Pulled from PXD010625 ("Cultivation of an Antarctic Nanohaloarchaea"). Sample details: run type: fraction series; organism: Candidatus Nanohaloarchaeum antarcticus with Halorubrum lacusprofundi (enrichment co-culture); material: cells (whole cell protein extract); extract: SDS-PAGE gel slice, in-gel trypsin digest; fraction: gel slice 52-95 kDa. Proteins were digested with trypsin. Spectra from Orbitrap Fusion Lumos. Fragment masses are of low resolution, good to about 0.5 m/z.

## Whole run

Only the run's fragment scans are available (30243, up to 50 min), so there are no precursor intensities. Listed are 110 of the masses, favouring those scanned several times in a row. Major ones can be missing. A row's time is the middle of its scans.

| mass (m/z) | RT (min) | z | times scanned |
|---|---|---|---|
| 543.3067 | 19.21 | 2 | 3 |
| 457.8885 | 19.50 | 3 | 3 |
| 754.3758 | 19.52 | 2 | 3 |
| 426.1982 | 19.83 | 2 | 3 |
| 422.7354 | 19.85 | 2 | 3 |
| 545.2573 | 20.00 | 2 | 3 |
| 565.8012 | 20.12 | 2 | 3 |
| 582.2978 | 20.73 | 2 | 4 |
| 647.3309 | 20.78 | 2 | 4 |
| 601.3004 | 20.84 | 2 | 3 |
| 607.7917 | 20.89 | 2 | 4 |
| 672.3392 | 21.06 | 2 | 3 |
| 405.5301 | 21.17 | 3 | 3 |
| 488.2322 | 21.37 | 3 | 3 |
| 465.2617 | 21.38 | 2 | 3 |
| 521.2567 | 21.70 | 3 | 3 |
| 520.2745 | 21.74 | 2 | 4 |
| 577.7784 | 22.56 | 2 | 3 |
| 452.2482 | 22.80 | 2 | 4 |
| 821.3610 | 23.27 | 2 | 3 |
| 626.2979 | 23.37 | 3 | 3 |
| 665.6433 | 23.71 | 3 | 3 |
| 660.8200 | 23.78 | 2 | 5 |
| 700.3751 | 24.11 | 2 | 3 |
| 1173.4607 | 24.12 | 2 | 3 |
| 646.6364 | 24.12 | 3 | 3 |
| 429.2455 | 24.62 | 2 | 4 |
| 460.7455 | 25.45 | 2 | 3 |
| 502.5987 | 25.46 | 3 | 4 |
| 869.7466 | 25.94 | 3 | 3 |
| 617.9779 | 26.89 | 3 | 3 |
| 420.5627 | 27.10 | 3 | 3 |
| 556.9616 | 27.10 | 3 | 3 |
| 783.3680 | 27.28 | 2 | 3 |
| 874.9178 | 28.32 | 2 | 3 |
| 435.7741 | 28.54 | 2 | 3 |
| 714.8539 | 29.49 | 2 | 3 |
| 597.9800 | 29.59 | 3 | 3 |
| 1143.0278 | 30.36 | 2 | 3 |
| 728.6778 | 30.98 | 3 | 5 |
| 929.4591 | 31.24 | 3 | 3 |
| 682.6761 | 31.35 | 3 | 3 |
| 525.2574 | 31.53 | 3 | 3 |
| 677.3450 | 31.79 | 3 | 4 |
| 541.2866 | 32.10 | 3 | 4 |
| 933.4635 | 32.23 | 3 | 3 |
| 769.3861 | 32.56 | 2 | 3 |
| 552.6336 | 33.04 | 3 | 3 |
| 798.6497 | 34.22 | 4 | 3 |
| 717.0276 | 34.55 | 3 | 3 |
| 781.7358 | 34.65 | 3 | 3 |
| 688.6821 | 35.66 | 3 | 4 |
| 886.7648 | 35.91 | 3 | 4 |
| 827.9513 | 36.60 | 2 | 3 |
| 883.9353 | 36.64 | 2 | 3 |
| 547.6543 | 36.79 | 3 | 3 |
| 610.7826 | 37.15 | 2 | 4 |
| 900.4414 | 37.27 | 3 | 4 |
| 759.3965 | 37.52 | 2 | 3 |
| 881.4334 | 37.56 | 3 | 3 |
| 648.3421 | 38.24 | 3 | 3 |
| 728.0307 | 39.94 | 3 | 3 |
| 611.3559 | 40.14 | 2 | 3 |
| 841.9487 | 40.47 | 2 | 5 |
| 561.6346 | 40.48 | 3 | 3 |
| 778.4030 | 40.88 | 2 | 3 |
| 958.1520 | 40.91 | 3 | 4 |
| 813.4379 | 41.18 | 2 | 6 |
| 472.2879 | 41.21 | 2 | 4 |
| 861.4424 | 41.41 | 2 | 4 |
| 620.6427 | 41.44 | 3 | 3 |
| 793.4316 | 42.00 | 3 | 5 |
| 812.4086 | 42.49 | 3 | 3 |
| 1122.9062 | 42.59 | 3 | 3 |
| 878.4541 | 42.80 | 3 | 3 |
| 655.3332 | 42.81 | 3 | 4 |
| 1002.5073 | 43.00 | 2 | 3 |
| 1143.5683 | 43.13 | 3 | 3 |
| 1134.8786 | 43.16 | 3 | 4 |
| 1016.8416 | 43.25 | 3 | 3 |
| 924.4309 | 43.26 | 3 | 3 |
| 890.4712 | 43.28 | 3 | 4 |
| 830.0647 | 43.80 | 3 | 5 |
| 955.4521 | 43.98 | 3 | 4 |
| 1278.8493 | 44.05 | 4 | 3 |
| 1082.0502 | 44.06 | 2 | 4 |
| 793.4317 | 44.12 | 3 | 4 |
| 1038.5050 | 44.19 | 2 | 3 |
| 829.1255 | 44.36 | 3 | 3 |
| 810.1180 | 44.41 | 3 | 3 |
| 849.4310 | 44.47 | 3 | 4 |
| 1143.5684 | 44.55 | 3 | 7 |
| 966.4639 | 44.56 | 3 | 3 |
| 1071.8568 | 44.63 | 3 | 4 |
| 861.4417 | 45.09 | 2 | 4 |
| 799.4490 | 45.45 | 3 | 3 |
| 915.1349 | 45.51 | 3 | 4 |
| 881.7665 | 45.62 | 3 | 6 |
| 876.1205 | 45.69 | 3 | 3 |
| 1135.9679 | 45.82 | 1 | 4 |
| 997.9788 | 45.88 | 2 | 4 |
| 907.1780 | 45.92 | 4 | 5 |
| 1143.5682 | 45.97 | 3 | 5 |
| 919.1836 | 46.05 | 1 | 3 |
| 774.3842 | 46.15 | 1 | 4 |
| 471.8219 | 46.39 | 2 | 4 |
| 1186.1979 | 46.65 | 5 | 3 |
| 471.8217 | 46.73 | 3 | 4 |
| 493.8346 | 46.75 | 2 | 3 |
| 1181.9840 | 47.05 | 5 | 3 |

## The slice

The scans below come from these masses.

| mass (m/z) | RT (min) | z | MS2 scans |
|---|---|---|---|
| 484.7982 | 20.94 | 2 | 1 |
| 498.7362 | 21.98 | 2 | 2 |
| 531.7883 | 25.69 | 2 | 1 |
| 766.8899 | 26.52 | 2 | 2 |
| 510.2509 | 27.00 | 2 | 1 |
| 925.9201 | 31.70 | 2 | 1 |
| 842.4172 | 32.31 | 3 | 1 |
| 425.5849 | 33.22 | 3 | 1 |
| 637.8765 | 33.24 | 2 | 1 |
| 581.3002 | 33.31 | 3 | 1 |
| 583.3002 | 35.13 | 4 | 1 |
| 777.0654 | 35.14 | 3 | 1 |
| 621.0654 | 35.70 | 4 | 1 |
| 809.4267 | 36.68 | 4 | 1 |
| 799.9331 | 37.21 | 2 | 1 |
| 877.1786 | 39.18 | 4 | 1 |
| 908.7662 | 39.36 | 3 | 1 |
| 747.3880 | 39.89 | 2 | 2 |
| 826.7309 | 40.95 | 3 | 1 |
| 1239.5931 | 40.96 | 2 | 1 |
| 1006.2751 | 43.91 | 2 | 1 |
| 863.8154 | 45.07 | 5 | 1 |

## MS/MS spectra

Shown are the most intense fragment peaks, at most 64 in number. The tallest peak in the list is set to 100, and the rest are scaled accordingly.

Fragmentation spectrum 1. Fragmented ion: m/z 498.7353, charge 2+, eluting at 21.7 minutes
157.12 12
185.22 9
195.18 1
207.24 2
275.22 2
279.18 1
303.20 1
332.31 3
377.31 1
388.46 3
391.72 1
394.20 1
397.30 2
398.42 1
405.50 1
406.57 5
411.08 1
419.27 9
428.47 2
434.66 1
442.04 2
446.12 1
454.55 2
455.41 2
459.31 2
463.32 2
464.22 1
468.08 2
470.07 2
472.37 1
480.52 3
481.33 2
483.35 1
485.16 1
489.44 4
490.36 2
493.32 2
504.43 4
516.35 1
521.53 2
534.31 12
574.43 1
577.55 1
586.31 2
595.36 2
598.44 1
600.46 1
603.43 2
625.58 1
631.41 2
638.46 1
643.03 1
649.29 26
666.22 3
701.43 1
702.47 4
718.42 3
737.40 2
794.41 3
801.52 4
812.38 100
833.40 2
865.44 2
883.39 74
Peak labels:
* 157.12 = a2
* 185.22 = b2
* 275.22 = y3
* 332.31 = y4
* 419.27 = y5
* 463.32 = b4
* 534.31 = y6
* 649.29 = y7
* 794.41 = y8-H2O
* 812.38 = y8
* 833.40 = b9-NH3
* 883.39 = y9
Hits:
- IAYDDSGGAK | 0.99

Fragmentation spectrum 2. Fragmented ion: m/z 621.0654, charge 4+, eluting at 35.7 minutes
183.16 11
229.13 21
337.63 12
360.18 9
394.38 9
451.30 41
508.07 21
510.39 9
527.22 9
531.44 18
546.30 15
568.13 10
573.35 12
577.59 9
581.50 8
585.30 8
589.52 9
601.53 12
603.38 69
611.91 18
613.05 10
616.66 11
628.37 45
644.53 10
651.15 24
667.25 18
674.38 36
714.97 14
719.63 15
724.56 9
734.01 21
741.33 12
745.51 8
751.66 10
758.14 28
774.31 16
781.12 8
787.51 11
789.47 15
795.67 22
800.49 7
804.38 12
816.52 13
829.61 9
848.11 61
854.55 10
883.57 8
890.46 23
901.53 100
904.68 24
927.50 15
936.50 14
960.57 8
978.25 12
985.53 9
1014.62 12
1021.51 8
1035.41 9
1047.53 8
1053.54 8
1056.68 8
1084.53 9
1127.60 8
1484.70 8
Peak labels:
* 183.16 = a2
* 360.18 = y3
* 394.38 = y7 2+
* 527.22 = b5
* 531.44 = y14 3+
* 546.30 = y4
* 585.30 = y5-H2O
* 601.53 = y11 2+
* 603.38 = y5
* 616.66 = precursor-H2O 4+
* 651.15 = y12 2+
* 674.38 = y6 or b6
* 714.97 = y13 2+
* 719.63 = y19 3+
* 734.01 = b13 2+
* 787.51 = y7
* 848.11 = b15 2+
* 890.46 = b8
* 904.68 = y16 2+ or b16 2+
* 978.25 = y17 2+
* 1035.41 = y18 2+ or b9-H2O
* 1053.54 = b9
Hits:
- PLDSNFTDYKVADIDLAGWGRK | 0.99

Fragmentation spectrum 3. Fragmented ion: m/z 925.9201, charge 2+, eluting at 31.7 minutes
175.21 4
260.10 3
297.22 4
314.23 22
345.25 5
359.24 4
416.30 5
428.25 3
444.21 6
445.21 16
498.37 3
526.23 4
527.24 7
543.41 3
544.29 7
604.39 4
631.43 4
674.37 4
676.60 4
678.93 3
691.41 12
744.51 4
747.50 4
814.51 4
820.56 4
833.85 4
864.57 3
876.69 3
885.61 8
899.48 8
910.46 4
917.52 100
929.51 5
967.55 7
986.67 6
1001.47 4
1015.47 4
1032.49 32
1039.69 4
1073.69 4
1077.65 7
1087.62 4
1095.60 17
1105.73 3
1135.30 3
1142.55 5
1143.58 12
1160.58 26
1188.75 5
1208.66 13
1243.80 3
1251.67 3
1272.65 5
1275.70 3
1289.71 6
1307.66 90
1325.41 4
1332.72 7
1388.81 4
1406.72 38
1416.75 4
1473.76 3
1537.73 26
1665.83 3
Peak labels:
* 175.21 = y1
* 297.22 = b3-NH3
* 314.23 = b3
* 428.25 = b4-NH3
* 445.21 = b4
* 526.23 = b5-H2O
* 527.24 = b5-NH3
* 544.29 = b5
* 604.39 = y5
* 691.41 = y6 or b6
* 820.56 = y7
* 899.48 = y8-H2O
* 917.52 = y8
* 1015.47 = y9-NH3
* 1032.49 = y9
* 1143.58 = b10-NH3 or y10-NH3
* 1160.58 = y10 or b10
* 1289.71 = y11-H2O
* 1307.66 = y11
* 1388.81 = y12-H2O
* 1406.72 = y12
* 1537.73 = y13
* 1665.83 = y14
Hits:
- NAQMVFQDPESSLNDR | 0.99

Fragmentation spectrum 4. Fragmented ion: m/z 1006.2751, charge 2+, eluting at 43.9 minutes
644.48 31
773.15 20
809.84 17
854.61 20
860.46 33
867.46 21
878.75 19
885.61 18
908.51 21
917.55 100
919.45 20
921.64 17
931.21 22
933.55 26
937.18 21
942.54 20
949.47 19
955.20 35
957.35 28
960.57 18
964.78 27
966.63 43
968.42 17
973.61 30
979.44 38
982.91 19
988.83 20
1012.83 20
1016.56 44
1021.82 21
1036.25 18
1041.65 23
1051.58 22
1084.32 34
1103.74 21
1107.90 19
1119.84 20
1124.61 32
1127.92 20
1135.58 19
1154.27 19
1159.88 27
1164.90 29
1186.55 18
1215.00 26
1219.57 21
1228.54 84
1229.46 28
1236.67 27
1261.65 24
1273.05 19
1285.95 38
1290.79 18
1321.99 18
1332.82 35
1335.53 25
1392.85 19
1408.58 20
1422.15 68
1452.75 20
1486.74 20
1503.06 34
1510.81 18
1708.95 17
Peak labels: none
Hits: unidentified

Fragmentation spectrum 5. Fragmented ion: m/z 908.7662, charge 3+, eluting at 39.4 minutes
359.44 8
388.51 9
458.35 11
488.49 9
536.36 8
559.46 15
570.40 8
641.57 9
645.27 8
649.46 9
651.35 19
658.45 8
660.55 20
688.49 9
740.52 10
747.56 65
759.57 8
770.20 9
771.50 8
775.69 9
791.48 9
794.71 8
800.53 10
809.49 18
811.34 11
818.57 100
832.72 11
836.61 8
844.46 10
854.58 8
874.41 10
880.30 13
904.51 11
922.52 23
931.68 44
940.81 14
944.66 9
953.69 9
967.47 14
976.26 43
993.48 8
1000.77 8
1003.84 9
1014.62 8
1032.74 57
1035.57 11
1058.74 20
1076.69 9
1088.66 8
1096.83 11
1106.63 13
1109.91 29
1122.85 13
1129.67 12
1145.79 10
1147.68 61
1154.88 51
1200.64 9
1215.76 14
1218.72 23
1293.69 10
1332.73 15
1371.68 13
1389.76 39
Peak labels:
* 359.44 = y3
* 488.49 = y4
* 559.46 = y5
* 649.46 = b6
* 660.55 = y6
* 747.56 = y7
* 759.57 = y15 2+
* 791.48 = b7-H2O
* 800.53 = y8-H2O
* 809.49 = b7
* 818.57 = y8
* 836.61 = y17-H2O 2+
* 904.51 = b8-H2O
* 922.52 = b8
* 931.68 = y9
* 1032.74 = y10
* 1035.57 = b9
* 1088.66 = b10-H2O
* 1106.63 = b10
* 1129.67 = y11-H2O
* 1147.68 = y11
* 1218.72 = y12
* 1332.73 = y13
* 1389.76 = y14
Hits:
- LSDDAFC(cam)ILATQGNADTLASTAEAIR | 0.90

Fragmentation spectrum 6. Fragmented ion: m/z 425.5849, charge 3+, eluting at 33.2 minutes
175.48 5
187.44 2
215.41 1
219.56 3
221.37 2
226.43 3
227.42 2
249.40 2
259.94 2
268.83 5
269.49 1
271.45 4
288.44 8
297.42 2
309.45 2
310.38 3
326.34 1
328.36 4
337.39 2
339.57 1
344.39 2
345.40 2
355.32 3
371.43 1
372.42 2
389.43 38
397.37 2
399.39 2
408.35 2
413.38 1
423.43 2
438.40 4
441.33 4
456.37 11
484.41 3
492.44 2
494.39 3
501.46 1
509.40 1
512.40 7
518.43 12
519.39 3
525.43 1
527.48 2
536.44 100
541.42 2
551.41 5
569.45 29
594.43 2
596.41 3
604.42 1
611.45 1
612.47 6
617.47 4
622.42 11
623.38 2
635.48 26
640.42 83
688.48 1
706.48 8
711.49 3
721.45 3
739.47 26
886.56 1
Peak labels:
* 226.43 = b2
* 268.83 = y4 2+
* 288.44 = y2
* 337.39 = b3-H2O
* 355.32 = b3
* 372.42 = y3-NH3
* 389.43 = y3
* 438.40 = b4-H2O
* 456.37 = b4
* 494.39 = b9 2+
* 518.43 = y4-H2O
* 536.44 = y4
* 569.45 = b5
* 622.42 = b6-H2O
* 623.38 = b6-H2O M+1
* 635.48 = y5
* 640.42 = b6
* 706.48 = y6
* 739.47 = b7
Hits:
- KPETLAVFTLR | 0.90

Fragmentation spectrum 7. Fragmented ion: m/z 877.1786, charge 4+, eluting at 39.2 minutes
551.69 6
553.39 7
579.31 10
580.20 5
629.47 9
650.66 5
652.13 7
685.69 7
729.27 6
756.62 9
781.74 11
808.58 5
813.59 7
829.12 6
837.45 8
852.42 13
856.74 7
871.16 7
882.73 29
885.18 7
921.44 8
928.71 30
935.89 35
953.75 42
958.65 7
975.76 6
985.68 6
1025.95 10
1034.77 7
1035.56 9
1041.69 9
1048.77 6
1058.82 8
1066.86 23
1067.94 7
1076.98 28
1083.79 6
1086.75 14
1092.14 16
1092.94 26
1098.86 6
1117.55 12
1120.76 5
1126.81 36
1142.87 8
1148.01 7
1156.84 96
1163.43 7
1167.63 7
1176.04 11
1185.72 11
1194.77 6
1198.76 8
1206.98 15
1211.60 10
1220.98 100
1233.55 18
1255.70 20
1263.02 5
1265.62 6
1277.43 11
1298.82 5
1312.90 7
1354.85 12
Peak labels:
* 551.69 = y4
* 650.66 = y5
* 685.69 = b6
* 756.62 = b7
* 781.74 = y6
* 813.59 = b8
* 871.16 = b16 2+
* 882.73 = y7
* 928.71 = b9
* 935.89 = b17 2+
* 953.75 = y8
* 1034.77 = b19 2+
* 1041.69 = b10
* 1048.77 = y9-H2O
* 1066.86 = y9
* 1067.94 = y9 M+1
* 1076.98 = y18 2+
* 1092.14 = b20 2+
* 1156.84 = b21 2+ or b11
* 1176.04 = y20 2+
* 1220.98 = b22 2+
* 1233.55 = y21 2+
* 1255.70 = b12
* 1277.43 = b23 2+
* 1312.90 = b24 2+
Hits:
- DRQSPTAGDLDVVTEREPTDEQLATMVFAWK | 0.99

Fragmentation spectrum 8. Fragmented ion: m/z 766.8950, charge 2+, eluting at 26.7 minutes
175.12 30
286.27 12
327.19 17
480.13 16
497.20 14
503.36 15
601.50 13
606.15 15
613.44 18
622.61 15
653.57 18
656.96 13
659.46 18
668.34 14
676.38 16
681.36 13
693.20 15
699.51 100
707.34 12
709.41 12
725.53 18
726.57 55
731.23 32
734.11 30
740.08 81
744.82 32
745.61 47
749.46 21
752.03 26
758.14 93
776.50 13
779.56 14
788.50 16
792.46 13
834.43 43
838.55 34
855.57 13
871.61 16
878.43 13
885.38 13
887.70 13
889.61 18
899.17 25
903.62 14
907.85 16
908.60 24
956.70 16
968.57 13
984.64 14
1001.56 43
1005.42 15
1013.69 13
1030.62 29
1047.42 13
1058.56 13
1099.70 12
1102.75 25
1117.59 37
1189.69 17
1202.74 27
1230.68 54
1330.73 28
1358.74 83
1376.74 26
Peak labels:
* 175.12 = y1
* 286.27 = y2-NH3
* 327.19 = b4
* 497.20 = b6-H2O
* 503.36 = y4
* 699.51 = y6
* 758.14 = precursor-H2O 2+
* 834.43 = b8
* 838.55 = y7-NH3
* 855.57 = y7
* 1030.62 = b10
* 1117.59 = b11
* 1189.69 = y10-NH3
* 1230.68 = b12
* 1330.73 = a13
* 1358.74 = b13
Hits:
- (pyro)-QGASSTYRPVSIQR | 0.85
- something else | 0.15

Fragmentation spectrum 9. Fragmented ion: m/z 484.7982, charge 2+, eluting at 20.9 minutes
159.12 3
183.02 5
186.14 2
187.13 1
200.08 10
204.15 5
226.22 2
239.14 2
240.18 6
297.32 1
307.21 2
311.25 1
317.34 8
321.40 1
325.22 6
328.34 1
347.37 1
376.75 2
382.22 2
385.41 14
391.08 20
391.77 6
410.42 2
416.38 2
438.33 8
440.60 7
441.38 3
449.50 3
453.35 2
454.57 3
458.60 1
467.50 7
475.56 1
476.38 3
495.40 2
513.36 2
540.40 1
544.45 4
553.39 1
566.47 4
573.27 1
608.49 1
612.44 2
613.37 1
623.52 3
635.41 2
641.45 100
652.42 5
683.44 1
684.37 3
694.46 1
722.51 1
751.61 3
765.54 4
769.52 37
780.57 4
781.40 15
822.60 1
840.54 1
Peak labels:
* 200.08 = b2
* 385.41 = y8 2+
* 449.50 = y9 2+
* 544.45 = y6
* 623.52 = y7-H2O
* 641.45 = y7
* 751.61 = y8-H2O
* 769.52 = y8
Hits:
- AKKPAGATPK | 0.80
- something else | 0.20

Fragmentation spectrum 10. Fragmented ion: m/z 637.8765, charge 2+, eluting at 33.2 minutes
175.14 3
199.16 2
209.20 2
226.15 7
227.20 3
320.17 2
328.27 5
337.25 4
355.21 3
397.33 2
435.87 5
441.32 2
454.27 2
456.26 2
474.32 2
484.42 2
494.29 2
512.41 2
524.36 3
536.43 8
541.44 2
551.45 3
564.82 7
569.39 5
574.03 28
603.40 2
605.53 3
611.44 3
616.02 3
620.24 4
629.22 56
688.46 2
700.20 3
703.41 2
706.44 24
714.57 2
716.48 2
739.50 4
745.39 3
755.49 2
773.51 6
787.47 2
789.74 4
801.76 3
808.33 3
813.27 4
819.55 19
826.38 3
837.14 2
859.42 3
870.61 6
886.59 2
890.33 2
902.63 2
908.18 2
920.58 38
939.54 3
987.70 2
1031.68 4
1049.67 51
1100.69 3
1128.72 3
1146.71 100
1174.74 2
The same neutral mass as scan 6, at another charge and at about the same time. Recurring here: scan 6's b2, b3, b4, b5, b7, y4 and y6.
Peak labels:
* 175.14 = y1
* 209.20 = b2-NH3
* 226.15 = b2
* 337.25 = b3-H2O
* 355.21 = b3
* 456.26 = b4
* 536.43 = y4
* 551.45 = b5-H2O
* 569.39 = b5
* 574.03 = y10 2+
* 629.22 = precursor-H2O 2+
* 688.46 = y6-H2O
* 706.44 = y6
* 739.50 = b7
* 819.55 = y7
* 886.59 = b8
* 902.63 = y8-H2O
* 920.58 = y8
* 987.70 = b9
* 1031.68 = y9-H2O
* 1049.67 = y9
* 1100.69 = b10
* 1128.72 = y10-H2O
* 1146.71 = y10
Hits:
- KPETLAVFTLR | 0.99

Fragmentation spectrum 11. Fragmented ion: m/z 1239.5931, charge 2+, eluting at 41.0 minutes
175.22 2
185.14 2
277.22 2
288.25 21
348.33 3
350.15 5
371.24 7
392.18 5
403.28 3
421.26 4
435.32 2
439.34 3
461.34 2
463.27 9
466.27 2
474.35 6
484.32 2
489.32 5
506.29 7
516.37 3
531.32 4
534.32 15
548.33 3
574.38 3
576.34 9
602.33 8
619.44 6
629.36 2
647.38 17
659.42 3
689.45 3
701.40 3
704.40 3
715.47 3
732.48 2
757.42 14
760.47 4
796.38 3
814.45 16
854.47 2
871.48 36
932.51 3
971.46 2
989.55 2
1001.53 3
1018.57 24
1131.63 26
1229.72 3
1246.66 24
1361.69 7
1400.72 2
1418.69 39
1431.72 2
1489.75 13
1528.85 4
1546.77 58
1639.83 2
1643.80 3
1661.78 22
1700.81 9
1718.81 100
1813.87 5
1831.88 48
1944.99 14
Peak labels:
* 175.22 = y1
* 185.14 = b2
* 288.25 = y2
* 371.24 = b4
* 403.28 = y3
* 474.35 = y4
* 506.29 = a5
* 516.37 = b5-H2O
* 534.32 = b5
* 619.44 = a6
* 629.36 = b6-H2O
* 647.38 = b6
* 732.48 = a7
* 757.42 = y7
* 760.47 = b7
* 796.38 = y8-H2O
* 814.45 = y8
* 854.47 = y9-NH3
* 871.48 = y9
* 932.51 = b9
* 971.46 = b10-H2O
* 989.55 = b10
* 1001.53 = y10-NH3
* 1018.57 = y10
* 1131.63 = y11
* 1229.72 = y12-NH3
* 1246.66 = y12
* 1361.69 = y13
* 1400.72 = y14-H2O
* 1418.69 = y14
* 1489.75 = y15
* 1528.85 = y16-H2O
* 1546.77 = y16
* 1643.80 = y17-H2O
* 1661.78 = y17
* 1700.81 = y18-H2O
* 1718.81 = y18
* 1813.87 = y19-H2O
* 1831.88 = y19
* 1944.99 = y20
Hits:
- ALADYLLGDGAGDDLFGGPGEADIR | 0.99

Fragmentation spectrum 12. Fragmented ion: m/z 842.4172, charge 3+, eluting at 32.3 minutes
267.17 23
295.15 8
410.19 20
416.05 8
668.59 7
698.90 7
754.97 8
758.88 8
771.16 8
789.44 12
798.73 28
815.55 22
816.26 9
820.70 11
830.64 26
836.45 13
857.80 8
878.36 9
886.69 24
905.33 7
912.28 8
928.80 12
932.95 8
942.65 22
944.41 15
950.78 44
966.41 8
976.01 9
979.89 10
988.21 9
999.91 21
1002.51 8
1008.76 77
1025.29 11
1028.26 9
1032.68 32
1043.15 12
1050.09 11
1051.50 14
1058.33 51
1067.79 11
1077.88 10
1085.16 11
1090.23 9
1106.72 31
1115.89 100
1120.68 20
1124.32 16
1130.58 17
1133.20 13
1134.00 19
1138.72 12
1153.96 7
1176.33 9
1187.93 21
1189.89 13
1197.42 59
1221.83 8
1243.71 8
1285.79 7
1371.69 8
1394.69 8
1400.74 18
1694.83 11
Peak labels:
* 267.17 = a2
* 295.15 = b2
* 410.19 = b3
* 798.73 = y21 3+
* 830.64 = y7
* 836.45 = precursor-H2O 3+
* 886.69 = y16 2+
* 950.78 = y17 2+
* 966.41 = b17-H2O 2+
* 1008.76 = y18 2+
* 1032.68 = b18 2+
* 1058.33 = y19 2+
* 1106.72 = y20-H2O 2+
* 1115.89 = y20 2+
* 1124.32 = b20-H2O 2+
* 1130.58 = y10
* 1133.20 = b20 2+
* 1189.89 = b21 2+
* 1197.42 = y21 2+
* 1394.69 = b12
* 1694.83 = b15
Hits:
- MYDVDEGSIRIDGQDVRDVTLK at M+1 | 0.99

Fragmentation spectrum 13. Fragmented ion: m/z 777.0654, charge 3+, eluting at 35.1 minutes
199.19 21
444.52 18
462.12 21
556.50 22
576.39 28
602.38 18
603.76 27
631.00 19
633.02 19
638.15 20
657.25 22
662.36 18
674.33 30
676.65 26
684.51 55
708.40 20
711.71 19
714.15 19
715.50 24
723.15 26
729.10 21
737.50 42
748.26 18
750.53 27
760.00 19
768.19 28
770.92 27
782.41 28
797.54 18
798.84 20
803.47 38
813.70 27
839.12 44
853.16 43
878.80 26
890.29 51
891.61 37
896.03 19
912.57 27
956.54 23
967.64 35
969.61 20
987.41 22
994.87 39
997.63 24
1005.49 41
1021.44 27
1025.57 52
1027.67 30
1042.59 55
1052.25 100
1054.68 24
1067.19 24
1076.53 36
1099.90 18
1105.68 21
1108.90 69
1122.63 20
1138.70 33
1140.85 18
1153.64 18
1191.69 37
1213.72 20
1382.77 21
Peak labels:
* 199.19 = a2
* 576.39 = y4
* 797.54 = b7
* 803.47 = y7
* 912.57 = b8
* 994.87 = y18 2+
* 997.63 = a9
* 1005.49 = y9
* 1025.57 = b9
* 1052.25 = y19 2+
* 1076.53 = y10
* 1108.90 = y20 2+
* 1138.70 = b10
* 1191.69 = y11
Hits:
- ILDGLERDLIDADSGAVTHYR | 0.99

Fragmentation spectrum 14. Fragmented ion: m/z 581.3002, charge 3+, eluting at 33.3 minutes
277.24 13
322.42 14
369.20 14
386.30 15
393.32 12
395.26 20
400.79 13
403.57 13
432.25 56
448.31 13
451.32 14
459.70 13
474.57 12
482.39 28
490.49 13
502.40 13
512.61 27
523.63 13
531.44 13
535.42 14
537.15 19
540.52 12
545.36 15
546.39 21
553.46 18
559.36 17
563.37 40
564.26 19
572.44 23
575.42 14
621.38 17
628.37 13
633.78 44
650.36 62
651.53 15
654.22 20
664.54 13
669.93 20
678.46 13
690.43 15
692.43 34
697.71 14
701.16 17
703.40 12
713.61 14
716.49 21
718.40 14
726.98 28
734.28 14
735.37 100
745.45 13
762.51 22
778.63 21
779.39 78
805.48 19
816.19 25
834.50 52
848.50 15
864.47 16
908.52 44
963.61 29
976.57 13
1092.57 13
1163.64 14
Peak labels:
* 393.32 = b4
* 432.25 = y4
* 482.39 = b9 2+
* 575.42 = precursor-H2O 3+
* 621.38 = b6
* 650.36 = y6
* 651.53 = y6 M+1
* 735.37 = b7
* 779.39 = y7
* 834.50 = b8
* 908.52 = y8
* 1092.57 = b10
* 1163.64 = b11
Hits:
- ALHAVENVEEAFGVTR | 0.99

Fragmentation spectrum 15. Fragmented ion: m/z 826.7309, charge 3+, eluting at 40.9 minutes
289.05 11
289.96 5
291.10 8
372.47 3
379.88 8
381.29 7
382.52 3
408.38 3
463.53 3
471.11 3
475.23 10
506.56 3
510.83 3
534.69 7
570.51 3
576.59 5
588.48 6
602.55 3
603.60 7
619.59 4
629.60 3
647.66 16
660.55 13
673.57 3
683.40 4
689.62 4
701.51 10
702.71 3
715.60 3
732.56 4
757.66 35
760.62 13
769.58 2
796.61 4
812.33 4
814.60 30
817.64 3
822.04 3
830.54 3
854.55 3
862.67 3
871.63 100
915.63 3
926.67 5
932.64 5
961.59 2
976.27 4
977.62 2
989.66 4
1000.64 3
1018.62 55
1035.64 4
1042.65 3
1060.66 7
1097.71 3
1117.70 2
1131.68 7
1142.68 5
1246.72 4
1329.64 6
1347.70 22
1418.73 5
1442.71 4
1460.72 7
The same neutral mass as scan 11, at another charge and at about the same time. The peaks in common include scan 11's b10, y7, y8, y9, y10, y11, y12 and y14.
Peak labels:
* 603.60 = y5
* 629.60 = b6-H2O
* 647.66 = b6
* 660.55 = y6
* 757.66 = y7
* 760.62 = b7
* 796.61 = y8-H2O
* 814.60 = y8
* 817.64 = b8
* 854.55 = y9-NH3
* 871.63 = y9
* 932.64 = b9
* 989.66 = b10
* 1000.64 = y10-H2O
* 1018.62 = y10
* 1042.65 = b11-H2O
* 1060.66 = b11
* 1117.70 = b12
* 1131.68 = y11
* 1246.72 = y12
* 1347.70 = b14
* 1418.73 = y14
Hits:
- ALADYLLGDGAGDDLFGGPGEADIR | 0.99

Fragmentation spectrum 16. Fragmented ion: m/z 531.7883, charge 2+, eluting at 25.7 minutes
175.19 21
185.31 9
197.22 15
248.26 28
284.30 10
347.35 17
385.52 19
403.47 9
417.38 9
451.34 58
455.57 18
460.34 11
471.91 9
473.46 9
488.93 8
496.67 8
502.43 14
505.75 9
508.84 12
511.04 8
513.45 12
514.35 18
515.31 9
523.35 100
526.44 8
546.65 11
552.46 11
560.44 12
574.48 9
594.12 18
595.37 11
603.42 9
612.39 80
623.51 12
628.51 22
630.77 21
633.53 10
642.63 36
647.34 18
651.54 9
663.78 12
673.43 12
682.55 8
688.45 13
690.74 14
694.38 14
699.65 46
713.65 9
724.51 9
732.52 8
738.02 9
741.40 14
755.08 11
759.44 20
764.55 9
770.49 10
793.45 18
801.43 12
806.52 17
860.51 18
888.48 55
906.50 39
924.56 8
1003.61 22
Peak labels:
* 175.19 = y1
* 451.34 = y3
* 595.37 = b6-NH3
* 612.39 = b6
* 694.38 = y6
* 741.40 = b7-H2O
* 759.44 = b7
* 793.45 = y7
* 888.48 = b8
* 906.50 = y8
Hits:
- RLVAGDFER | 0.95

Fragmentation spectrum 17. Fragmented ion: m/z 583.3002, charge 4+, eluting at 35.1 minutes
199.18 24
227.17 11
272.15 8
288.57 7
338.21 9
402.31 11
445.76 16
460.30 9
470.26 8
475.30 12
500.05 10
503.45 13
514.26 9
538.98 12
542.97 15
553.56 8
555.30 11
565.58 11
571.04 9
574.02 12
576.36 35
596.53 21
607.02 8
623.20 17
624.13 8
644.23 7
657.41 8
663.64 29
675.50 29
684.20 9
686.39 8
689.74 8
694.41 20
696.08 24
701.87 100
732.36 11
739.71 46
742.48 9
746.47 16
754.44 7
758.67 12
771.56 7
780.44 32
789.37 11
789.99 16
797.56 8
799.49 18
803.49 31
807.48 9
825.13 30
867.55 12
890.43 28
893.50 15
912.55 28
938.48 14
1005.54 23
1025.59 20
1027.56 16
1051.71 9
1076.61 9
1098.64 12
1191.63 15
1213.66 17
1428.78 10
Peak labels:
* 199.18 = a2
* 227.17 = b2
* 288.57 = y4 2+
* 338.21 = y2
* 402.31 = y7 2+
* 445.76 = y8 2+
* 475.30 = y3
* 503.45 = y9 2+
* 538.98 = y10 2+
* 576.36 = y4
* 596.53 = y11 2+
* 607.02 = y16 3+
* 657.41 = y5-H2O
* 675.50 = y5
* 701.87 = y19 3+
* 739.71 = y20 3+
* 746.47 = y6
* 780.44 = b7-NH3
* 797.56 = b7
* 803.49 = y7
* 890.43 = y8
* 912.55 = b8
* 1005.54 = y9
* 1025.59 = b9
* 1076.61 = y10
* 1191.63 = y11
Hits:
- ILDGLERDLIDADSGAVTHYR at M+1 | 0.99

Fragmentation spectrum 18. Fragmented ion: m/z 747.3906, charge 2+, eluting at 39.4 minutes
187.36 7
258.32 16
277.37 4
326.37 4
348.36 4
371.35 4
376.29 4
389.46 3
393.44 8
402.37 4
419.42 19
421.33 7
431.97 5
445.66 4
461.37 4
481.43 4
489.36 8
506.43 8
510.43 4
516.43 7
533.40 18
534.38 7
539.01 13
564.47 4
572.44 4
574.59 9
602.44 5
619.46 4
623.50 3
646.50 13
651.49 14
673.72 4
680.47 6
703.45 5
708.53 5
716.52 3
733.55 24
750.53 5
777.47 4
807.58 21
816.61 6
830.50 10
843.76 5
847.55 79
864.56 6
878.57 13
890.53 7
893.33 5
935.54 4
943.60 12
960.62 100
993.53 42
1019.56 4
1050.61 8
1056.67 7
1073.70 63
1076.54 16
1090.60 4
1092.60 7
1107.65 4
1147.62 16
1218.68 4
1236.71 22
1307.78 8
Peak labels:
* 258.32 = b3
* 402.37 = y3-NH3
* 419.42 = y3
* 421.33 = b4
* 506.43 = a5
* 533.40 = y4
* 534.38 = b5
* 646.50 = y5
* 716.52 = y6-NH3
* 733.55 = y6
* 830.50 = b8-H2O or y7-NH3
* 847.55 = y7
* 943.60 = b9-H2O or y8-NH3
* 960.62 = y8
* 1056.67 = y9-NH3
* 1073.70 = y9
* 1218.68 = y10-H2O
* 1236.71 = y10
* 1307.78 = y11
Hits:
- GEAYLLNSLNPFR | 0.99

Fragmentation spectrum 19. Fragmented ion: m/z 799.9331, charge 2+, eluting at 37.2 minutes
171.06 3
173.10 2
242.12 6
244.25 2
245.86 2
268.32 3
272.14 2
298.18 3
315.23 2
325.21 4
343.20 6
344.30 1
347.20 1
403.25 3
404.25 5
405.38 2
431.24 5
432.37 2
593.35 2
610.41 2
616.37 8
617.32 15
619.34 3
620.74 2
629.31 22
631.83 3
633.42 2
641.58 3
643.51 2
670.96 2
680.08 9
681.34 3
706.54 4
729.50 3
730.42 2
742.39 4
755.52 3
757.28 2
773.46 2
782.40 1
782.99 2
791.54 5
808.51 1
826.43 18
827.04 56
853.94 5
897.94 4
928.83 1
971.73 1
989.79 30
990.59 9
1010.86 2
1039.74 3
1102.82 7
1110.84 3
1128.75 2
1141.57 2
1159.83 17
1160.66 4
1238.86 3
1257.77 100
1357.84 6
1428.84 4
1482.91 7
Peak labels:
* 171.06 = b2
* 242.12 = b3
* 325.21 = b4-H2O
* 343.20 = b4
* 404.25 = y3
* 405.38 = y3 M+1
* 610.41 = b7
* 616.37 = y5
* 629.31 = y11 2+
* 729.50 = y6
* 730.42 = y6 M+1
* 755.52 = b8-H2O
* 773.46 = b8
* 826.43 = y7
* 989.79 = y8
* 990.59 = y8 M+1
* 1102.82 = y9
* 1159.83 = y10
* 1160.66 = y10 M+1
* 1238.86 = y11-H2O
* 1357.84 = y12
* 1428.84 = y13
* 1482.91 = y14-NH3
Hits:
- VAATPGLYPLPDWAK | 0.99

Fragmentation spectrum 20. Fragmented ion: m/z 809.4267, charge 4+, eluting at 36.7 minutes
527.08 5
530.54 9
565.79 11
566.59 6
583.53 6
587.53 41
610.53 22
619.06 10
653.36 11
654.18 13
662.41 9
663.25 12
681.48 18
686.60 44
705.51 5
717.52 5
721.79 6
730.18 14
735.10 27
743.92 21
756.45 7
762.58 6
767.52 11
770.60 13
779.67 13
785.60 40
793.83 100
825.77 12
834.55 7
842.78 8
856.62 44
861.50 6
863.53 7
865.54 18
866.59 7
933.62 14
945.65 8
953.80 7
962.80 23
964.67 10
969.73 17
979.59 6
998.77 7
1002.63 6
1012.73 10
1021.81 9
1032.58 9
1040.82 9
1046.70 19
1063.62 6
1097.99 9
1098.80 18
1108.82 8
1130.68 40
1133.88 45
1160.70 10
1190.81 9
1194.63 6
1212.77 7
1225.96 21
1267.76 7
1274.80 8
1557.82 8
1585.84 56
Peak labels:
* 527.08 = b10 2+
* 530.54 = y5
* 583.53 = b11 2+
* 587.53 = y6
* 619.06 = b12 2+
* 662.41 = b13 2+
* 686.60 = y7
* 743.92 = b14 2+
* 767.52 = y8-H2O
* 785.60 = y8
* 793.83 = b24 3+ or b15 2+
* 825.77 = y18 2+
* 856.62 = y9
* 953.80 = b19-H2O 2+
* 962.80 = b19 2+
* 969.73 = y10
* 1040.82 = y11 or b21 2+
* 1097.99 = b22 2+
* 1133.88 = b23 2+
* 1212.77 = y13
* 1225.96 = b25 2+
* 1585.84 = b15
Hits:
- VDIATGRDHSLASYVPPSGVGDALAVVGNAAVR | 0.99

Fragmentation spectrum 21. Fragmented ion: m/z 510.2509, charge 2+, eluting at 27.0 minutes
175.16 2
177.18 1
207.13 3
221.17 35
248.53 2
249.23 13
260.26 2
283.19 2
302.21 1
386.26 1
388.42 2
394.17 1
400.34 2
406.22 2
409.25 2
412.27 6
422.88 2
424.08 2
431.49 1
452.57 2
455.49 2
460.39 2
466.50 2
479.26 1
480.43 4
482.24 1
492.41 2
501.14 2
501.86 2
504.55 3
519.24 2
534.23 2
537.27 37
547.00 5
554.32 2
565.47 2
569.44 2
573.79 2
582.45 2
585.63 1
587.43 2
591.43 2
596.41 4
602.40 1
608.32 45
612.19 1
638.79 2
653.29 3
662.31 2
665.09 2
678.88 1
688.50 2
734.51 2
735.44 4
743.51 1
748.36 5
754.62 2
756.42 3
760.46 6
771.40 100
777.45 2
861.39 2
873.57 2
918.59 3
Peak labels:
* 175.16 = y1
* 221.17 = a2
* 249.23 = b2
* 409.25 = y3
* 412.27 = b3
* 480.43 = y4
* 537.27 = y5
* 608.32 = y6
* 771.40 = y7
* 918.59 = y8
Hits:
- TFYAGAAYR | 0.99

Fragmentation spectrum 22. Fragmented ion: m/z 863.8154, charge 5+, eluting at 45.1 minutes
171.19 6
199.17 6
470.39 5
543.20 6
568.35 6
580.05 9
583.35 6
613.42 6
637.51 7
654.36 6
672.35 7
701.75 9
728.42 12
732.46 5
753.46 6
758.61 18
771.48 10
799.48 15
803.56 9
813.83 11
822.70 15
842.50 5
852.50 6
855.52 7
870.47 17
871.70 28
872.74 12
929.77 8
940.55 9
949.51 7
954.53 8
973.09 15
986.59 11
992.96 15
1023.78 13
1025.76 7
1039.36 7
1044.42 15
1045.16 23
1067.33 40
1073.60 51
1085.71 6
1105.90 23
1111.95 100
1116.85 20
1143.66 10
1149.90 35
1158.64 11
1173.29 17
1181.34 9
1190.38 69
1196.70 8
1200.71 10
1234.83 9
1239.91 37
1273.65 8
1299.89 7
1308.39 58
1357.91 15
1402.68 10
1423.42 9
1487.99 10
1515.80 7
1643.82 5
Peak labels:
* 171.19 = a2
* 199.17 = b2
* 580.05 = y10 2+
* 637.51 = y11 2+
* 701.75 = y12 2+
* 728.42 = b7
* 732.46 = y6
* 758.61 = y13 2+
* 771.48 = a8
* 799.48 = b8
* 803.56 = y7
* 822.70 = y14 2+
* 842.50 = a9
* 852.50 = b9-H2O
* 870.47 = b9
* 929.77 = y16 2+
* 940.55 = y8
* 949.51 = y25 3+
* 973.09 = y17 2+
* 1023.78 = y18 2+
* 1044.42 = y28 3+
* 1067.33 = y19 2+
* 1073.60 = y29 3+
* 1111.95 = y30 3+
* 1116.85 = y20 2+
* 1158.64 = y10
* 1173.29 = y32 3+
* 1181.34 = y21-H2O 2+
* 1190.38 = y21 2+
* 1196.70 = y33 3+
* 1239.91 = y22 2+
* 1273.65 = y11
* 1308.39 = y23 2+
* 1357.91 = y24 2+
* 1402.68 = y12
* 1423.42 = y25 2+
* 1487.99 = y26 2+
* 1515.80 = y13
* 1643.82 = y14
Hits:
- VVEGDIDAAIDSGVEMVHVFVSTSDVQLEDSMHATRQEAK | 0.99

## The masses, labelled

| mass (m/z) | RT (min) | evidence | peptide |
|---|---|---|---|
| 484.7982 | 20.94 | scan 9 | AKKPAGATPK (uncertain) |
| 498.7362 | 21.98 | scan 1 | IAYDDSGGAK |
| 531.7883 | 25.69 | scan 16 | RLVAGDFER |
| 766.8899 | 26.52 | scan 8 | (pyro)-QGASSTYRPVSIQR |
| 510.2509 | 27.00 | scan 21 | TFYAGAAYR |
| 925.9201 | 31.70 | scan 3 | NAQMVFQDPESSLNDR |
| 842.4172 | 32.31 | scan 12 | MYDVDEGSIRIDGQDVRDVTLK at M+1 |
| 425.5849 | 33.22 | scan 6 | KPETLAVFTLR |
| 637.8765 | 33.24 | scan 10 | KPETLAVFTLR |
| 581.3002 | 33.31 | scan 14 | ALHAVENVEEAFGVTR |
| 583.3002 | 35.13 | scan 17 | ILDGLERDLIDADSGAVTHYR at M+1 |
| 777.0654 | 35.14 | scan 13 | ILDGLERDLIDADSGAVTHYR |
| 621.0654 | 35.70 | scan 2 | PLDSNFTDYKVADIDLAGWGRK |
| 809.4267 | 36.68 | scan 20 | VDIATGRDHSLASYVPPSGVGDALAVVGNAAVR |
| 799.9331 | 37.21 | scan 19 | VAATPGLYPLPDWAK |
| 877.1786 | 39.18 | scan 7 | DRQSPTAGDLDVVTEREPTDEQLATMVFAWK |
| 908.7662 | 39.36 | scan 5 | LSDDAFC(cam)ILATQGNADTLASTAEAIR |
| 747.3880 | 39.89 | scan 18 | GEAYLLNSLNPFR |
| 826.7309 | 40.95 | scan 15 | ALADYLLGDGAGDDLFGGPGEADIR |
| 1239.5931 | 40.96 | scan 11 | ALADYLLGDGAGDDLFGGPGEADIR |
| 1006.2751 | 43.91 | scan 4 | no label |
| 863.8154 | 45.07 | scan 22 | VVEGDIDAAIDSGVEMVHVFVSTSDVQLEDSMHATRQEAK |